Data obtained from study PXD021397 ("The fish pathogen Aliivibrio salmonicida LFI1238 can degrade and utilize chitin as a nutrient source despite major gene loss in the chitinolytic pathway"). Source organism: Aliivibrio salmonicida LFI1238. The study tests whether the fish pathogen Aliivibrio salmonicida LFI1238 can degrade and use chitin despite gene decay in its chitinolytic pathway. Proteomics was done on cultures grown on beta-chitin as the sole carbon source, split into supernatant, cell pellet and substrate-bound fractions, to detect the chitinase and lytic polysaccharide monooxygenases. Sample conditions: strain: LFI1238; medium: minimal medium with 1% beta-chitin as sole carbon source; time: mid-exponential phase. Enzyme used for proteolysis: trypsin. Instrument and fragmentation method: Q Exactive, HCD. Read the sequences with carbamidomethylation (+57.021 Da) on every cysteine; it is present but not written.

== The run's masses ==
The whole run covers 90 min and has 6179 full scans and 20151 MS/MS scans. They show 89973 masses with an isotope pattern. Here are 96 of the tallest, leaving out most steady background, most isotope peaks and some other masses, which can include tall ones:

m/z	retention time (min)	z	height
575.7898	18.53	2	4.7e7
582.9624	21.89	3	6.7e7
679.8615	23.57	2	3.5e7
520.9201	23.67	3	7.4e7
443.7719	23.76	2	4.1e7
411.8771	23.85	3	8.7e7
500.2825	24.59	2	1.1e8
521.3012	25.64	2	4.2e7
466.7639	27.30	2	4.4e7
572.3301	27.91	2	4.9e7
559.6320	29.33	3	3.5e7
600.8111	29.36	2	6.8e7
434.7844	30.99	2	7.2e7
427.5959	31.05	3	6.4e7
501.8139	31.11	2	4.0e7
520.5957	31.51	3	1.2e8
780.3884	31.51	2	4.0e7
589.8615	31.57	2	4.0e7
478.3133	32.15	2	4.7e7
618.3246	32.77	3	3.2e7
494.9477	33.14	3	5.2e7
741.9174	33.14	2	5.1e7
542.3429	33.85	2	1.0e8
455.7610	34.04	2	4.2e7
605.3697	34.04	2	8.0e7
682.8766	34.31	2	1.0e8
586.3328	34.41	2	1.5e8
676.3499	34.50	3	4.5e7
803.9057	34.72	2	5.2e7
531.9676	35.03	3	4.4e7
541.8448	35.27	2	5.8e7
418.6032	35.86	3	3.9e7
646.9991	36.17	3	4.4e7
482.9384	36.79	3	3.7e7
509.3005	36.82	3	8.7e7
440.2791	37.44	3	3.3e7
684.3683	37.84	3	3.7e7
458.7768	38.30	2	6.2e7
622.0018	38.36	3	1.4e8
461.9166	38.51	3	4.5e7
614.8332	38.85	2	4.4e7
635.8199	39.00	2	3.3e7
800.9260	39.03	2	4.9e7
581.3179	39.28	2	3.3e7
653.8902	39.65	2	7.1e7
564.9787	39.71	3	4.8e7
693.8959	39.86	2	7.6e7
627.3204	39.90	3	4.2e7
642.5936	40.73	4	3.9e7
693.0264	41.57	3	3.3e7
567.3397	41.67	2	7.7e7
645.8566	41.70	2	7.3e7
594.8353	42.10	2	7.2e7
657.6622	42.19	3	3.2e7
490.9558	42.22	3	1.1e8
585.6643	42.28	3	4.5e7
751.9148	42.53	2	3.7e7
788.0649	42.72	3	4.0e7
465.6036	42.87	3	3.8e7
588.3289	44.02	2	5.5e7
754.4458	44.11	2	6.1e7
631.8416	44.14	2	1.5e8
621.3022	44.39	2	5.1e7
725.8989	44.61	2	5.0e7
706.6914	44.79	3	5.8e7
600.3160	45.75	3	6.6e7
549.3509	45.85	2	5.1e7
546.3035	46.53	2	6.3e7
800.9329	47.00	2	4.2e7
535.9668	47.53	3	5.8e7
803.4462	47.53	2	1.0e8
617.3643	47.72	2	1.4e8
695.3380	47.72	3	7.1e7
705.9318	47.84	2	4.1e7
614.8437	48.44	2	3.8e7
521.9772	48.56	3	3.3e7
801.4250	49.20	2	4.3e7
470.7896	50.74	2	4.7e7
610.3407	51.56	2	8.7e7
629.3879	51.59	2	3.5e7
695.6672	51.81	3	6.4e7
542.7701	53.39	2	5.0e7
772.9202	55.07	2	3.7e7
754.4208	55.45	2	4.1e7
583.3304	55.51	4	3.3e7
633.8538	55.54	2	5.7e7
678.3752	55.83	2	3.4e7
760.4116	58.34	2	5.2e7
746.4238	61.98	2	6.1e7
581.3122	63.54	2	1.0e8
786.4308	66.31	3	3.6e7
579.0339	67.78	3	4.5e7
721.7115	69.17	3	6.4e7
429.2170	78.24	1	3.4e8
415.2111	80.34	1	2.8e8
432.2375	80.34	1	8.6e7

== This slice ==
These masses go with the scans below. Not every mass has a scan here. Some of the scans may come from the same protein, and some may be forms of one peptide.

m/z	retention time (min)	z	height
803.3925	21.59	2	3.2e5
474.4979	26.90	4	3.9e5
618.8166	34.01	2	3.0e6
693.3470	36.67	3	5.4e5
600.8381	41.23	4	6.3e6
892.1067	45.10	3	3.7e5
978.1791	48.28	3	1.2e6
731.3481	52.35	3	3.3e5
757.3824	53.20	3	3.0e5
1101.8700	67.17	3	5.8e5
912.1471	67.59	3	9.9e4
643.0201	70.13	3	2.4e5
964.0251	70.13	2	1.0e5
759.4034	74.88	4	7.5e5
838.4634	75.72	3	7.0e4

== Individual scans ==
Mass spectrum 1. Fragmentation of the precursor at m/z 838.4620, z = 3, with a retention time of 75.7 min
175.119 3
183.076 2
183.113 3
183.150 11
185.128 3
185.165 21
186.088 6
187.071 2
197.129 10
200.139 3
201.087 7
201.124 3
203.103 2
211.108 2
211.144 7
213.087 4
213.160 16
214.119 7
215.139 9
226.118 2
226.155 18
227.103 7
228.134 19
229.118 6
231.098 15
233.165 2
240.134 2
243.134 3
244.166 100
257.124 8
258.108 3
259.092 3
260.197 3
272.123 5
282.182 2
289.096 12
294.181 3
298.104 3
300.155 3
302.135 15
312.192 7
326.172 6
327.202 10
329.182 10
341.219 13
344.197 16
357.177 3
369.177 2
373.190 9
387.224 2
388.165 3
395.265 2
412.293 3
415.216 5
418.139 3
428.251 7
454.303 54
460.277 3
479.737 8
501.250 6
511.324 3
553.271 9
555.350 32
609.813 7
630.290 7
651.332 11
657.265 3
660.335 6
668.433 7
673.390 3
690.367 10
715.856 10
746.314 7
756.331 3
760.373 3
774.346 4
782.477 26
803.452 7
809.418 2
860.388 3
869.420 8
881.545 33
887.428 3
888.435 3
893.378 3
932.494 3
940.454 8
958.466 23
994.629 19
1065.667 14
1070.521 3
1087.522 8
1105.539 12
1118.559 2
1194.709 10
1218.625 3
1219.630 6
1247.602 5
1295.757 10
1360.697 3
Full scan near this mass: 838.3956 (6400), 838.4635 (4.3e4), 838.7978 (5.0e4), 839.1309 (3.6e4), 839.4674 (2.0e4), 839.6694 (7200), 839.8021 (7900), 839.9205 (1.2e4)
Ranking:
- VLCGAEGSLAFLTEAIVNITPIPK	99%
Fragment ions: 244.166 is y2, 454.303 is y4, 555.350 is y5, 668.433 is y6, 782.477 is y7, 881.545 is y8, 994.629 is y9, 1065.667 is y10, 1194.709 is y11, 1295.757 is y12, 213.160 is b2, 373.190 is b3, 501.250 is b5, 630.290 is b6, 774.346 is b8, 887.428 is b9, 958.466 is b10, 1105.539 is b11, 1218.625 is b12, 226.155 is y2-H2O, 756.331 is b8-H2O, 869.420 is b9-H2O, 940.454 is b10-H2O, 1087.522 is b11-H2O, 185.165 is a2, 183.076 is AE-H2O internal, 183.113 is SL-H2O internal, 183.150 is PI-CO internal, 185.128 is LA internal, 187.071 is EG internal, 197.129 is LT-H2O internal, 200.139 is NI-CO internal, 201.087 is AE internal, 201.124 is SL internal, 203.103 is TE-CO internal, 211.144 is PI internal, 213.087 is TE-H2O internal, 214.119 is VN internal, 215.139 is LT internal, 228.134 is NI internal, 231.098 is TE internal, 258.108 is GAE internal, 289.096 is CGA internal, 294.181 is ITP-H2O internal, 302.135 is TEA internal, 312.192 is ITP internal, 327.202 is IVN internal, 329.182 is NIT internal, 415.216 is LTEA internal, 418.139 is CGAE internal, 428.251 is VNIT internal, 888.435 is b9 13C

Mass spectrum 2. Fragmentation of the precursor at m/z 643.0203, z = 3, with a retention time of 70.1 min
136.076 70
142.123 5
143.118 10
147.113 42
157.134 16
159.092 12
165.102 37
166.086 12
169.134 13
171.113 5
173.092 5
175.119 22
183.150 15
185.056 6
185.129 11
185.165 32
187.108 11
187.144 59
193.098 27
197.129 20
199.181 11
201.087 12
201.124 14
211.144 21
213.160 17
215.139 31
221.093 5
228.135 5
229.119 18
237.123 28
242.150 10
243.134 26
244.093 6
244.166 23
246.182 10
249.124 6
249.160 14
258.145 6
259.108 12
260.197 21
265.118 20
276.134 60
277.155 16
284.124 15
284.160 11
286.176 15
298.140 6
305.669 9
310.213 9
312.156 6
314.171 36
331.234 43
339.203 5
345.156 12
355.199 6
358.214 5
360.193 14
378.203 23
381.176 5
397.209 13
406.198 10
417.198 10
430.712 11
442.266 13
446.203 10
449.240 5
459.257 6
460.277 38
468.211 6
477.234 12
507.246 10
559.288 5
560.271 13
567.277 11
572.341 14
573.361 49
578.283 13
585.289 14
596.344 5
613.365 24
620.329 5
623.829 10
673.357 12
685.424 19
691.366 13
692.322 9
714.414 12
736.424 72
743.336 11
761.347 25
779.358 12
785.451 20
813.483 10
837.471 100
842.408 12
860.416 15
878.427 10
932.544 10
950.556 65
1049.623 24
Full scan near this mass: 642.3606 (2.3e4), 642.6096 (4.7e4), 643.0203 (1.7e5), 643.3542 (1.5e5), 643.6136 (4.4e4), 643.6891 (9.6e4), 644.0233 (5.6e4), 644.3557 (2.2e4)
Ranking:
- FQSTIDSVVLTYLEALK	99%
Fragment ions: 147.113 is y1, 260.197 is y2, 331.234 is y3, 460.277 is y4, 573.361 is y5, 736.424 is y6, 837.471 is y7, 950.556 is y8, 1049.623 is y9, 276.134 is b2, 692.322 is b6, 779.358 is b7, 878.427 is b8, 442.266 is y4-H2O, 932.544 is y8-H2O, 259.108 is b2-NH3, 345.156 is b3-H2O, 446.203 is b4-H2O, 559.288 is b5-H2O, 560.271 is b5-NH3, 761.347 is b7-H2O, 860.416 is b8-H2O, 157.134 is AL-CO internal, 173.092 is EA-CO internal, 185.129 is AL internal, 185.165 is VL-CO internal, 187.108 is SV internal, 187.144 is TI-CO internal, 197.129 is TI-H2O internal, 201.087 is EA internal, 201.124 is ID-CO internal, 213.160 is VL internal, 215.139 is TI internal, 229.119 is ID internal, 237.123 is TY-CO internal, 243.134 is LE internal, 249.160 is YL-CO internal, 265.118 is TY internal, 277.155 is YL internal, 286.176 is SVV internal, 314.171 is LEA internal, 360.193 is LTY-H2O internal, 378.203 is LTY internal, 406.198 is YLE internal, 417.198 is STID internal, 477.234 is YLEA internal, 507.246 is TYLE internal, 136.076 is immonium Y

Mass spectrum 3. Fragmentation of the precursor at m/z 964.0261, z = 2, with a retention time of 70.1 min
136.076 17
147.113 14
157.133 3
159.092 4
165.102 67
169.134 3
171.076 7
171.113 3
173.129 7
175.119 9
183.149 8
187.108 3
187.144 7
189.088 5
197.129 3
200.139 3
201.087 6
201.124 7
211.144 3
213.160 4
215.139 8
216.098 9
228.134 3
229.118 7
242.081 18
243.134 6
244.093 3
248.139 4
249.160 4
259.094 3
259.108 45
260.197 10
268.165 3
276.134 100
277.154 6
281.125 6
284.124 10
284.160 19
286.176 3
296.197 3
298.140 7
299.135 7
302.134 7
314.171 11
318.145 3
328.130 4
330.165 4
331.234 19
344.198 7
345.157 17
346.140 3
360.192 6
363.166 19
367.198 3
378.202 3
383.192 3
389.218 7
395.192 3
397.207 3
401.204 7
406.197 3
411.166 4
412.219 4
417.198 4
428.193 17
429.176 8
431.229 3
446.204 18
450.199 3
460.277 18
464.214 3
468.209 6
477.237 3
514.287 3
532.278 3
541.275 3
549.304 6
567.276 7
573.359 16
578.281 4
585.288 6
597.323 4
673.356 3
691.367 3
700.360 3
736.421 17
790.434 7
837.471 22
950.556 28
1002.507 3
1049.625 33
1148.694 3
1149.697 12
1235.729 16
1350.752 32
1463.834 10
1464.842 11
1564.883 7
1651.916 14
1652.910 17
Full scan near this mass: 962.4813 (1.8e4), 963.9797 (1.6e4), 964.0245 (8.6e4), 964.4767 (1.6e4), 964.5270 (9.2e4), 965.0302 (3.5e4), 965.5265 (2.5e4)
The same neutral mass as scan 2, at another charge and at about the same time. The peaks in common include scan 2's y2, y3, y4, y5, y6, y7, y8 and y9.
Ranking:
- FQSTIDSVVLTYLEALK	99%
Fragment ions: 147.113 is y1, 260.197 is y2, 331.234 is y3, 460.277 is y4, 573.359 is y5, 736.421 is y6, 837.471 is y7, 950.556 is y8, 1049.625 is y9, 1148.694 is y10, 1235.729 is y11, 1350.752 is y12, 1463.834 is y13, 1564.883 is y14, 1651.916 is y15, 276.134 is b2, 363.166 is b3, 464.214 is b4, 259.108 is b2-NH3, 345.157 is b3-H2O, 346.140 is b3-NH3, 446.204 is b4-H2O, 248.139 is a2, 171.076 is ST-H2O internal, 187.108 is SV internal, 187.144 is TI-CO internal, 189.088 is ST internal, 197.129 is TI-H2O internal, 201.087 is EA internal, 201.124 is ID-CO internal, 213.160 is VL internal, 215.139 is TI internal, 216.098 is QS internal, 229.118 is ID internal, 243.134 is LE internal, 249.160 is YL-CO internal, 268.165 is SVV-H2O internal, 277.154 is YL internal, 284.124 is DSV-H2O internal, 286.176 is SVV internal, 302.134 is DSV internal, 314.171 is LEA internal, 330.165 is TID internal, 360.192 is LTY-H2O internal, 378.202 is LTY internal, 401.204 is DSVV internal, 406.197 is YLE internal, 417.198 is STID internal, 477.237 is YLEA internal, 136.076 is immonium Y, 1464.842 is y13 13C, 1652.910 is y15 13C

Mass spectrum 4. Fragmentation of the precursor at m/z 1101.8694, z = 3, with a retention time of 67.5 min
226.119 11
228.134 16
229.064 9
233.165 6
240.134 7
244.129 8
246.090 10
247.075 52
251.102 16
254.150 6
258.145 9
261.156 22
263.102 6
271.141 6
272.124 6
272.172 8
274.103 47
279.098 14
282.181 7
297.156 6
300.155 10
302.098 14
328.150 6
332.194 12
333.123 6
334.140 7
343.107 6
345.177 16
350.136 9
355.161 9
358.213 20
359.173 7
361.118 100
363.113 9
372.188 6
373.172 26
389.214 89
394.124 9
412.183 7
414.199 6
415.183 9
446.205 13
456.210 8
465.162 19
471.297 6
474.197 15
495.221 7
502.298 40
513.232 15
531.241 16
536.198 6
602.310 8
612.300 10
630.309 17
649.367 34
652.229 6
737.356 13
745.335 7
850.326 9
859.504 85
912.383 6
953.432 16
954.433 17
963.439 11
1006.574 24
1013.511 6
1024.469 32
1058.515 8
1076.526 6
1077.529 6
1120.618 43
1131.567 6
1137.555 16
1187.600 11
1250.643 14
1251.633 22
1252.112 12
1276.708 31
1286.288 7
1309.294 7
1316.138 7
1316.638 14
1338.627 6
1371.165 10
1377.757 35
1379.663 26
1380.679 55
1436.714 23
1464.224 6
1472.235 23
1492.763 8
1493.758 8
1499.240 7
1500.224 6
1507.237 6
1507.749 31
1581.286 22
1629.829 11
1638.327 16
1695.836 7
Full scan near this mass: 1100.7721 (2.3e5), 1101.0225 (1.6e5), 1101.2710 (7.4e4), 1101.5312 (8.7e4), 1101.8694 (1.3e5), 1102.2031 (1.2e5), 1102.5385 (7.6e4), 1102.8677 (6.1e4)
Ranking: unidentified

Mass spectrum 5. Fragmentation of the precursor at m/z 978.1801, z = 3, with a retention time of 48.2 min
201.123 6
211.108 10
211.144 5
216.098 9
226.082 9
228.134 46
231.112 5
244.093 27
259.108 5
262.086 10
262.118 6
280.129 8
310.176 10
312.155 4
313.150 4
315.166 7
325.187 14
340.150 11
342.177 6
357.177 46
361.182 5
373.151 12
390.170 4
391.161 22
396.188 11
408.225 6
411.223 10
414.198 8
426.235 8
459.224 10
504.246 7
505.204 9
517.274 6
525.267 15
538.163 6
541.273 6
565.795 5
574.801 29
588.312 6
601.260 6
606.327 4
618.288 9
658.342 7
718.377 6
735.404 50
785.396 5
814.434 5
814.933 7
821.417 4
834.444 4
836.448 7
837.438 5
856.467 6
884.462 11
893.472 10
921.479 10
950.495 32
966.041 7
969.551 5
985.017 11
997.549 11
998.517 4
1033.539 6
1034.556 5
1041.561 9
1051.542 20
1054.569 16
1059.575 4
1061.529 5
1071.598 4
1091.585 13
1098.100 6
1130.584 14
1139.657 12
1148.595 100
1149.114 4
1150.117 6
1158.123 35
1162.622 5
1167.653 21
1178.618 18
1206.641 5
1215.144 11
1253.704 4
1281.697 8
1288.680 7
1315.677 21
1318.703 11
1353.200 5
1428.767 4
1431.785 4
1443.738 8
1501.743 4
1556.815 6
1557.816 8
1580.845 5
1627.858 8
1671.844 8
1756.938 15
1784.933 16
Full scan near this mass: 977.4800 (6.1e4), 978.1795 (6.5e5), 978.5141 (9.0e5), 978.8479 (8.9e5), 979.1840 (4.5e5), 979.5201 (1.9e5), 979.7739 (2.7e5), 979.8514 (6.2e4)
Ranking:
- INEFNPTADRPFVLGLPTGGTPLNTYK	99%
Fragment ions: 310.176 is y2, 411.223 is y3, 525.267 is y4, 735.404 is y6, 836.448 is y7, 893.472 is y8, 950.495 is y9, 1051.542 is y10, 1148.595 is y11, 574.801 is y11++, 1318.703 is y13, 1431.785 is y14, 966.041 is y18++, 1158.123 is y22++, 1215.144 is y23++, 1288.680 is y24++, 1353.200 is y25++, 228.134 is b2, 357.177 is b3, 504.246 is b4, 618.288 is b5, 1501.743 is b13, 1671.844 is b15, 1784.933 is b16, 718.377 is y6-NH3, 1033.539 is y10-H2O, 517.274 is y10-H2O++, 1130.584 is y11-H2O, 565.795 is y11-H2O++, 1149.114 is y22-H2O++, 1206.641 is y23-NH3++, 211.108 is b2-NH3, 340.150 is b3-NH3, 601.260 is b5-NH3, 884.462 is b16-NH3++, 1756.938 is a16, 211.144 is LP internal, 216.098 is NT internal, 226.082 is NE-H2O internal, 244.093 is NE internal, 262.118 is FN internal, 313.150 is NPT internal, 325.187 is PLN internal, 373.151 is NEF-H2O internal, 391.161 is NEF internal, 414.198 is PTGGT internal, 426.235 is TPLN internal, 505.204 is NEFN internal, 541.273 is PTADR internal

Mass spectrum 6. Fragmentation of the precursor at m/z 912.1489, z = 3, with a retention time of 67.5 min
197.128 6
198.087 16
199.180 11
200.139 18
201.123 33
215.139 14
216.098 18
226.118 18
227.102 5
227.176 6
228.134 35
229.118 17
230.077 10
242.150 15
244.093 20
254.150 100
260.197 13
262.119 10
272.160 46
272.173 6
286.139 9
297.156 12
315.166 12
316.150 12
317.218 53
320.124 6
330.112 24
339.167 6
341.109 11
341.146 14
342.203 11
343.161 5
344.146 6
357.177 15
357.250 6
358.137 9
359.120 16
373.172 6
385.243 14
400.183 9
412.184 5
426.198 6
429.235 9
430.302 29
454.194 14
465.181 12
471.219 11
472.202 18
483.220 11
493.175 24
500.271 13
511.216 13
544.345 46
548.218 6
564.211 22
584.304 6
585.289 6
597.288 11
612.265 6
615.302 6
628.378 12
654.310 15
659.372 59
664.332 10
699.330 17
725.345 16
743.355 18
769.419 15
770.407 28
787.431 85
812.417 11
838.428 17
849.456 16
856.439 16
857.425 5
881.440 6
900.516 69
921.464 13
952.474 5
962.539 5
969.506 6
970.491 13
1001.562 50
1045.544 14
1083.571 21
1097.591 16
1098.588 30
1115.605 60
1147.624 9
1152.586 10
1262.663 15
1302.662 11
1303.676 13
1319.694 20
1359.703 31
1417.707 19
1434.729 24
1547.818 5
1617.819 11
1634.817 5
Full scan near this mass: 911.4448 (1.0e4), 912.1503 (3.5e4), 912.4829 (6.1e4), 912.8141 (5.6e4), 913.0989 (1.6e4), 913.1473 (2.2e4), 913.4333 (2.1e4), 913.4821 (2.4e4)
Ranking: unidentified

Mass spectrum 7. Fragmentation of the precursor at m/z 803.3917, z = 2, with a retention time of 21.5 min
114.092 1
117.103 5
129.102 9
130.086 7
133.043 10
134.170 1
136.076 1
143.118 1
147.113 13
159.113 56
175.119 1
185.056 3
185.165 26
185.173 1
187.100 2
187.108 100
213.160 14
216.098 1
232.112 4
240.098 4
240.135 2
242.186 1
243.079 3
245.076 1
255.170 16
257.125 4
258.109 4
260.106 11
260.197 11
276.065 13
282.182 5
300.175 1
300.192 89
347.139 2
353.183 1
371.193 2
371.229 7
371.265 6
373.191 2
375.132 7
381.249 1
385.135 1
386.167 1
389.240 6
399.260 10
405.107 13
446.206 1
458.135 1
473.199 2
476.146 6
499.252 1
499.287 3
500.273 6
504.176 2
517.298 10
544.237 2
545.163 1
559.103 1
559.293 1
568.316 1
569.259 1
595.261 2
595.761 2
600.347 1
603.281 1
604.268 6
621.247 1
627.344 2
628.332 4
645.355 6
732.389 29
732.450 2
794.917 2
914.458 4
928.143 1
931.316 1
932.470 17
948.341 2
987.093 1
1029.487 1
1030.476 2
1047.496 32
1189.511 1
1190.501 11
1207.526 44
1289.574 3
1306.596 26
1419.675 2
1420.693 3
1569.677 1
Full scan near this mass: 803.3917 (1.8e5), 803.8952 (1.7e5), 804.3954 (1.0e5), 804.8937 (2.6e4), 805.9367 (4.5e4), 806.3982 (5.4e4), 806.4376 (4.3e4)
Ranking:
- SVIVCDEASQQELK	99%
Fragment ions: 147.113 is y1, 260.197 is y2, 389.240 is y3, 517.298 is y4, 645.355 is y5, 732.389 is y6, 932.470 is y8, 1047.496 is y9, 1207.526 is y10, 604.268 is y10++, 1306.596 is y11, 1419.675 is y12, 187.108 is b2, 300.192 is b3, 399.260 is b4, 559.293 is b5, 129.102 is y1-H2O, 130.086 is y1-NH3, 242.186 is y2-H2O, 371.229 is y3-H2O, 499.287 is y4-H2O, 500.273 is y4-NH3, 627.344 is y5-H2O, 628.332 is y5-NH3, 914.458 is y8-H2O, 1029.487 is y9-H2O, 1030.476 is y9-NH3, 1189.511 is y10-H2O, 1190.501 is y10-NH3, 595.261 is y10-H2O++, 1289.574 is y11-NH3, 282.182 is b3-H2O, 381.249 is b4-H2O, 159.113 is a2, 371.265 is a4, 185.165 is VI-CO internal, 213.160 is VI internal, 216.098 is SQ internal, 232.112 is VC-CO internal, 240.098 is QE-H2O internal, 245.076 is DE internal, 257.125 is QQ internal, 258.109 is QE internal, 260.106 is VC internal, 276.065 is CD internal, 353.183 is QEL-H2O internal, 371.193 is QEL internal, 373.191 is IVC internal, 375.132 is VCD internal, 386.167 is QQE internal, 405.107 is CDE internal, 473.199 is SQQE internal, 476.146 is CDEA internal, 499.252 is QQEL internal, 504.176 is VCDE internal, 133.043 is immonium C(cam), 595.761 is y10-H2O++ 13C

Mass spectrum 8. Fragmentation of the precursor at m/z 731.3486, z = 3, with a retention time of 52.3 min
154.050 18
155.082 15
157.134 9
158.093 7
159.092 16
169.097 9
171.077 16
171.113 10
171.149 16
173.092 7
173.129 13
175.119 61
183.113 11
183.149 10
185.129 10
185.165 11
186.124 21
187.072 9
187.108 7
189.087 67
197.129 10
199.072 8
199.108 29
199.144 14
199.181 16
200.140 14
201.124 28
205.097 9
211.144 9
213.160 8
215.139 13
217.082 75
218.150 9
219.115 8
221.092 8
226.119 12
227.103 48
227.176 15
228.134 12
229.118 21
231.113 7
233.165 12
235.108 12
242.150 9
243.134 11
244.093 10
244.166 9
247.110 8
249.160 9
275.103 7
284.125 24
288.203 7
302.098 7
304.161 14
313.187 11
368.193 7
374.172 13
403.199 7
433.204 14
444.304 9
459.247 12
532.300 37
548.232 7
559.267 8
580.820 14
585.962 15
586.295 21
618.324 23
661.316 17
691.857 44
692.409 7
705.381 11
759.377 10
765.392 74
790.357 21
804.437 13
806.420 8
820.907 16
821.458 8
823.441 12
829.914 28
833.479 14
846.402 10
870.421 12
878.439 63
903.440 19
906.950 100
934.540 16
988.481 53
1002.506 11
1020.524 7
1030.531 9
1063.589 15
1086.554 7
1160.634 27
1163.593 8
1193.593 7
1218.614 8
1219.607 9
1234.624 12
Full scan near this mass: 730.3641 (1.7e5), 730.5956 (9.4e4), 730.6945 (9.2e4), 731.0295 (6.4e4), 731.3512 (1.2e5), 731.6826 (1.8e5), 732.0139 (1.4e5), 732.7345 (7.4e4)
Ranking:
- SEYGPEFFGDEIFTELRR	99%
Fragment ions: 175.119 is y1, 444.304 is y3, 821.458 is y6, 934.540 is y7, 1063.589 is y8, 532.300 is y8++, 618.324 is y10++, 691.857 is y11++, 765.392 is y12++, 829.914 is y13++, 878.439 is y14++, 906.950 is y15++, 988.481 is y16++, 217.082 is b2, 158.093 is y1-NH3, 804.437 is y6-NH3, 1218.614 is y10-NH3, 820.907 is y13-H2O++, 199.072 is b2-H2O, 189.087 is a2, 155.082 is GP internal, 199.108 is PE-CO internal, 205.097 is FG internal, 215.139 is EI-CO internal, 221.092 is YG internal, 227.103 is PE internal, 243.134 is EI internal, 284.125 is GPE internal, 302.098 is GDE internal, 374.172 is PEF internal, 1219.607 is y10-NH3 13C
Another precursor seems to contribute: GKTEMDALIAYLQSLGHAM(ox)K, charge 3, m/z 731.71; its peaks: 186.124 is b2, 559.267 is y5, 759.377 is y7, 846.402 is b8, 1030.531 is b10, 1163.593 is y10, 1193.593 is b11, 1234.624 is y11

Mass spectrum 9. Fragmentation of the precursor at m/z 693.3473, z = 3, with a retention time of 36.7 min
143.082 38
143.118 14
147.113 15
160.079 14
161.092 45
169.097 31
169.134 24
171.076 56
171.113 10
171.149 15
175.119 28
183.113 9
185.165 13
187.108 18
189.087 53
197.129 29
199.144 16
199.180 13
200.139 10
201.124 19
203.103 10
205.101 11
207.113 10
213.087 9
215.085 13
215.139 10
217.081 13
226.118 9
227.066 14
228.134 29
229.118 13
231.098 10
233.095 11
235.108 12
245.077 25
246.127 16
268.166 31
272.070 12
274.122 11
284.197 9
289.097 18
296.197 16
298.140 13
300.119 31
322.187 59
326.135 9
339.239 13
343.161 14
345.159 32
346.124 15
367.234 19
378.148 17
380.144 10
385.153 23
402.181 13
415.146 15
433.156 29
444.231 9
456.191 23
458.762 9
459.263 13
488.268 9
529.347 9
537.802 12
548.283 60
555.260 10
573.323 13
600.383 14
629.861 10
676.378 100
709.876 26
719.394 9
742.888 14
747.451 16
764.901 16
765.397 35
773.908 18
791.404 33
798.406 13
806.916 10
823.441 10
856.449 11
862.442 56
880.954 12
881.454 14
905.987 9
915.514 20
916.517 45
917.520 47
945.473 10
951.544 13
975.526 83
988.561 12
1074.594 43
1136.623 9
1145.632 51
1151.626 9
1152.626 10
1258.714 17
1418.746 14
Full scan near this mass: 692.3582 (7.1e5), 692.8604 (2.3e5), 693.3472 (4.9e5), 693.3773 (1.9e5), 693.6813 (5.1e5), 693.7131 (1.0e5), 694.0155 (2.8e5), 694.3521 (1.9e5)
Ranking:
- STEDVQCLAVLADKPEFR	99%
Fragment ions: 175.119 is y1, 322.187 is y2, 226.118 is y3++, 548.283 is y4, 676.378 is y5, 791.404 is y6, 862.442 is y7, 975.526 is y8, 488.268 is y8++, 1074.594 is y9, 537.802 is y9++, 1145.632 is y10, 573.323 is y10++, 1258.714 is y11, 629.861 is y11++, 1418.746 is y12, 709.876 is y12++, 773.908 is y13++, 823.441 is y14++, 880.954 is y15++, 945.473 is y16++, 189.087 is b2, 433.156 is b4, 764.901 is y13-H2O++, 765.397 is y13-NH3++, 171.076 is b2-H2O, 300.119 is b3-H2O, 415.146 is b4-H2O, 161.092 is a2, 143.118 is AV-CO internal, 171.113 is AV internal, 200.139 is VQ-CO internal, 203.103 is TE-CO internal, 213.087 is TE-H2O internal, 217.081 is ED-CO internal, 227.066 is ED-H2O internal, 228.134 is VQ internal, 231.098 is TE internal, 245.077 is ED internal, 246.127 is CL-CO internal, 274.122 is CL internal, 284.197 is LAV internal, 289.097 is QC internal, 343.161 is DVQ internal, 345.159 is CLA internal, 346.124 is TED internal, 402.181 is QCL internal, 444.231 is CLAV internal, 881.454 is y15++ 13C

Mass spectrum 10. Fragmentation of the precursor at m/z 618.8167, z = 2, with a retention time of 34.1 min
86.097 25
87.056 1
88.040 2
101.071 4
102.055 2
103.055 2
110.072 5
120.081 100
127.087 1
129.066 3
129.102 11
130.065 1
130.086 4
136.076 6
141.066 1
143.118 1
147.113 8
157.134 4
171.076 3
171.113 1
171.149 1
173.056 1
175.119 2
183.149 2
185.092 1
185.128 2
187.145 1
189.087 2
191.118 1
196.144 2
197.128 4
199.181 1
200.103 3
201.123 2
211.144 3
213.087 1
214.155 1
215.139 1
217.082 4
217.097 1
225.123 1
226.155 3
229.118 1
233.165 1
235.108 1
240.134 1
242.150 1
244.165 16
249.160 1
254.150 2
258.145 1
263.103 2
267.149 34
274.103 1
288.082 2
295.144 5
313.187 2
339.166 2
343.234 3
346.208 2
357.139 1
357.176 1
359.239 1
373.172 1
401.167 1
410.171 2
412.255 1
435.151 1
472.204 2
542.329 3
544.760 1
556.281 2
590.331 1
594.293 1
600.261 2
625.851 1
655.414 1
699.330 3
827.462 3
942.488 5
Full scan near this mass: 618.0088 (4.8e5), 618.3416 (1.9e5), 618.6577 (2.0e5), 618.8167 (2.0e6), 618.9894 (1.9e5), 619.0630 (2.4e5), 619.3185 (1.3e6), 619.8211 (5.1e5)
Ranking:
- FFDGDIAQVPK	99%
Fragment ions: 147.113 is y1, 244.165 is y2, 343.234 is y3, 542.329 is y5, 655.414 is y6, 827.462 is y8, 942.488 is y9, 295.144 is b2, 410.171 is b3, 129.102 is y1-H2O, 130.086 is y1-NH3, 226.155 is y2-H2O, 267.149 is a2, 157.134 is IA-CO internal, 173.056 is DG internal, 185.128 is IA internal, 197.128 is VP internal, 200.103 is AQ internal, 201.123 is DI-CO internal, 229.118 is DI internal, 235.108 is FD-CO internal, 263.103 is FD internal, 288.082 is DGD internal, 313.187 is IAQ internal, 357.176 is GDIA internal, 401.167 is DGDI internal, 412.255 is IAQV internal, 435.151 is FDGD internal, 86.097 is immonium L/I, 88.040 is immonium D, 101.071 is immonium Q, 120.081 is immonium F

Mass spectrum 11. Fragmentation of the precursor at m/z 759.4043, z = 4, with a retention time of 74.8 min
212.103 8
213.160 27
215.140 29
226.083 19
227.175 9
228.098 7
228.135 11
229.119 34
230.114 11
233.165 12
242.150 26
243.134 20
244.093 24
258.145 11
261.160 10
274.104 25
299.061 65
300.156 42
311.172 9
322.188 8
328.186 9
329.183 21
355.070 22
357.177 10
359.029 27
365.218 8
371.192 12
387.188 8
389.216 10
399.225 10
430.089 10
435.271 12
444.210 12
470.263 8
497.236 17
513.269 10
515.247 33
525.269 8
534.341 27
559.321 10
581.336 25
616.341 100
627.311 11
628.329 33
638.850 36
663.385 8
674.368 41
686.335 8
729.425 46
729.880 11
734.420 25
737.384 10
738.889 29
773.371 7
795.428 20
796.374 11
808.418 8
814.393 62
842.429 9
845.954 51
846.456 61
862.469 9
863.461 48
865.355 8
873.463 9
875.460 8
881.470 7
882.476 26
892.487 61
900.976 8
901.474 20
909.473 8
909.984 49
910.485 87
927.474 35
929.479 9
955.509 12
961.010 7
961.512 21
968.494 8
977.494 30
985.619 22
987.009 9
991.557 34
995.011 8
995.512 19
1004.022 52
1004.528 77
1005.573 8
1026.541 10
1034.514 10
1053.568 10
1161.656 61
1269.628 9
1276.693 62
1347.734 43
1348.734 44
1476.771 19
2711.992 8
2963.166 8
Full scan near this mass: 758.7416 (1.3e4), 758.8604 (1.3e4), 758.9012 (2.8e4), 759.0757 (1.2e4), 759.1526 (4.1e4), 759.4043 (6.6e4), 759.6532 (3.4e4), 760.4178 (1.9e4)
Ranking: none found

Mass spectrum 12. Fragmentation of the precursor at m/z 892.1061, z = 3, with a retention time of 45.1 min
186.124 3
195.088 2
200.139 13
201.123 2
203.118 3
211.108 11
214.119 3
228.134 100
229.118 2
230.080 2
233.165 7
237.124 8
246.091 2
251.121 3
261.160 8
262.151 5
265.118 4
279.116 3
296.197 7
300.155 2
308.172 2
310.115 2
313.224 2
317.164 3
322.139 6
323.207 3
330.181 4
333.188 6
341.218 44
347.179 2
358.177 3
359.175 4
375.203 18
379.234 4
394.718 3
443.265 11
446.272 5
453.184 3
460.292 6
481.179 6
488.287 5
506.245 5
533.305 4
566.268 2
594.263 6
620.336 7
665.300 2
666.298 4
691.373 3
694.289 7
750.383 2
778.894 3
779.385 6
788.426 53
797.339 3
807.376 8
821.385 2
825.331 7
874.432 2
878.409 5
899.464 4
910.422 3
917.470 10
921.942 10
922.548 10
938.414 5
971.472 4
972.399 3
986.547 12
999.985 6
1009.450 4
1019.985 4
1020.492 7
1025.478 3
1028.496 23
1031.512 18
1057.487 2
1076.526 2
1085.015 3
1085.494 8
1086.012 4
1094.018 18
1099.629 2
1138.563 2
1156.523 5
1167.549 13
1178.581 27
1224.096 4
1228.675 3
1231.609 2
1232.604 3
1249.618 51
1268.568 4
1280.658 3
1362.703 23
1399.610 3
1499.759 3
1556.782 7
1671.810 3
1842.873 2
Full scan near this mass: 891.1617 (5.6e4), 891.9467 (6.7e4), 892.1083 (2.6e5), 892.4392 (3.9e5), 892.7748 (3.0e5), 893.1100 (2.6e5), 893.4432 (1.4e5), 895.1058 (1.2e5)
Ranking:
- INLFMGGVGNDGHIAFNEPASSLASR	99%
Fragment ions: 262.151 is y2, 333.188 is y3, 446.272 is y4, 533.305 is y5, 620.336 is y6, 691.373 is y7, 788.426 is y8, 394.718 is y8++, 917.470 is y9, 1031.512 is y10, 1178.581 is y11, 1249.618 is y12, 1362.703 is y13, 1499.759 is y14, 750.383 is y14++, 1556.782 is y15, 778.894 is y15++, 1671.810 is y16, 1842.873 is y18, 921.942 is y18++, 971.472 is y19++, 999.985 is y20++, 1028.496 is y21++, 1094.018 is y22++, 1167.549 is y23++, 1224.096 is y24++, 228.134 is b2, 341.218 is b3, 488.287 is b4, 899.464 is y9-H2O, 1231.609 is y12-H2O, 1019.985 is y21-NH3++, 1085.015 is y22-H2O++, 1085.494 is y22-NH3++, 211.108 is b2-NH3, 323.207 is b3-H2O, 200.139 is a2, 313.224 is a3, 460.292 is a4, 195.088 is GH internal, 201.123 is SL internal, 214.119 is GGV internal, 233.165 is LF-CO internal, 246.091 is MGG internal, 251.121 is FM-CO internal, 261.160 is LF internal, 279.116 is FM internal, 308.172 is GHI internal, 310.115 is DGH internal, 375.203 is NLF internal, 506.245 is NLFM internal, 1020.492 is y21-NH3++ 13C, 1232.604 is y12-H2O 13C

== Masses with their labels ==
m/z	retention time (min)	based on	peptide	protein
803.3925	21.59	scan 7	SVIVCDEASQQELK	nagB
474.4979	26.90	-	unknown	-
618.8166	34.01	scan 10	FFDGDIAQVPK	nagB
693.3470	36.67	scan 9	STEDVQCLAVLADKPEFR	D-2-hydroxyglutarate dehydrogenase (B6EHT4)
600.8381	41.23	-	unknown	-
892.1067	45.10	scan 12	INLFMGGVGNDGHIAFNEPASSLASR	nagB
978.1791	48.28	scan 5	INEFNPTADRPFVLGLPTGGTPLNTYK	nagB
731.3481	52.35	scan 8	SEYGPEFFGDEIFTELRR	D-2-hydroxyglutarate dehydrogenase (B6EHT4)
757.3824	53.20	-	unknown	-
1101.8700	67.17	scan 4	unknown	-
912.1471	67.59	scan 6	unknown	-
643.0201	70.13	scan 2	FQSTIDSVVLTYLEALK	D-2-hydroxyglutarate dehydrogenase (B6EHT4)
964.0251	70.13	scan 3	FQSTIDSVVLTYLEALK	D-2-hydroxyglutarate dehydrogenase (B6EHT4)
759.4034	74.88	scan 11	unknown	-
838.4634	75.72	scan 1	VLCGAEGSLAFLTEAIVNITPIPK	D-2-hydroxyglutarate dehydrogenase (B6EHT4)

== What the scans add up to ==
- Scans 1, 2, 3, 8 and 9: 4 peptides of D-2-hydroxyglutarate dehydrogenase (VSAL_I2062, B6EHT4). These scans cover residues 7-23, 60-77, 253-276 and 499-516 of its 1010 residues.
- Scans 5, 7, 10 and 12: 4 peptides of Glucosamine-6-phosphate deaminase (nagB, B6EN78). These scans cover residues 24-50, 131-156, 173-183 and 235-248 of its 266 residues.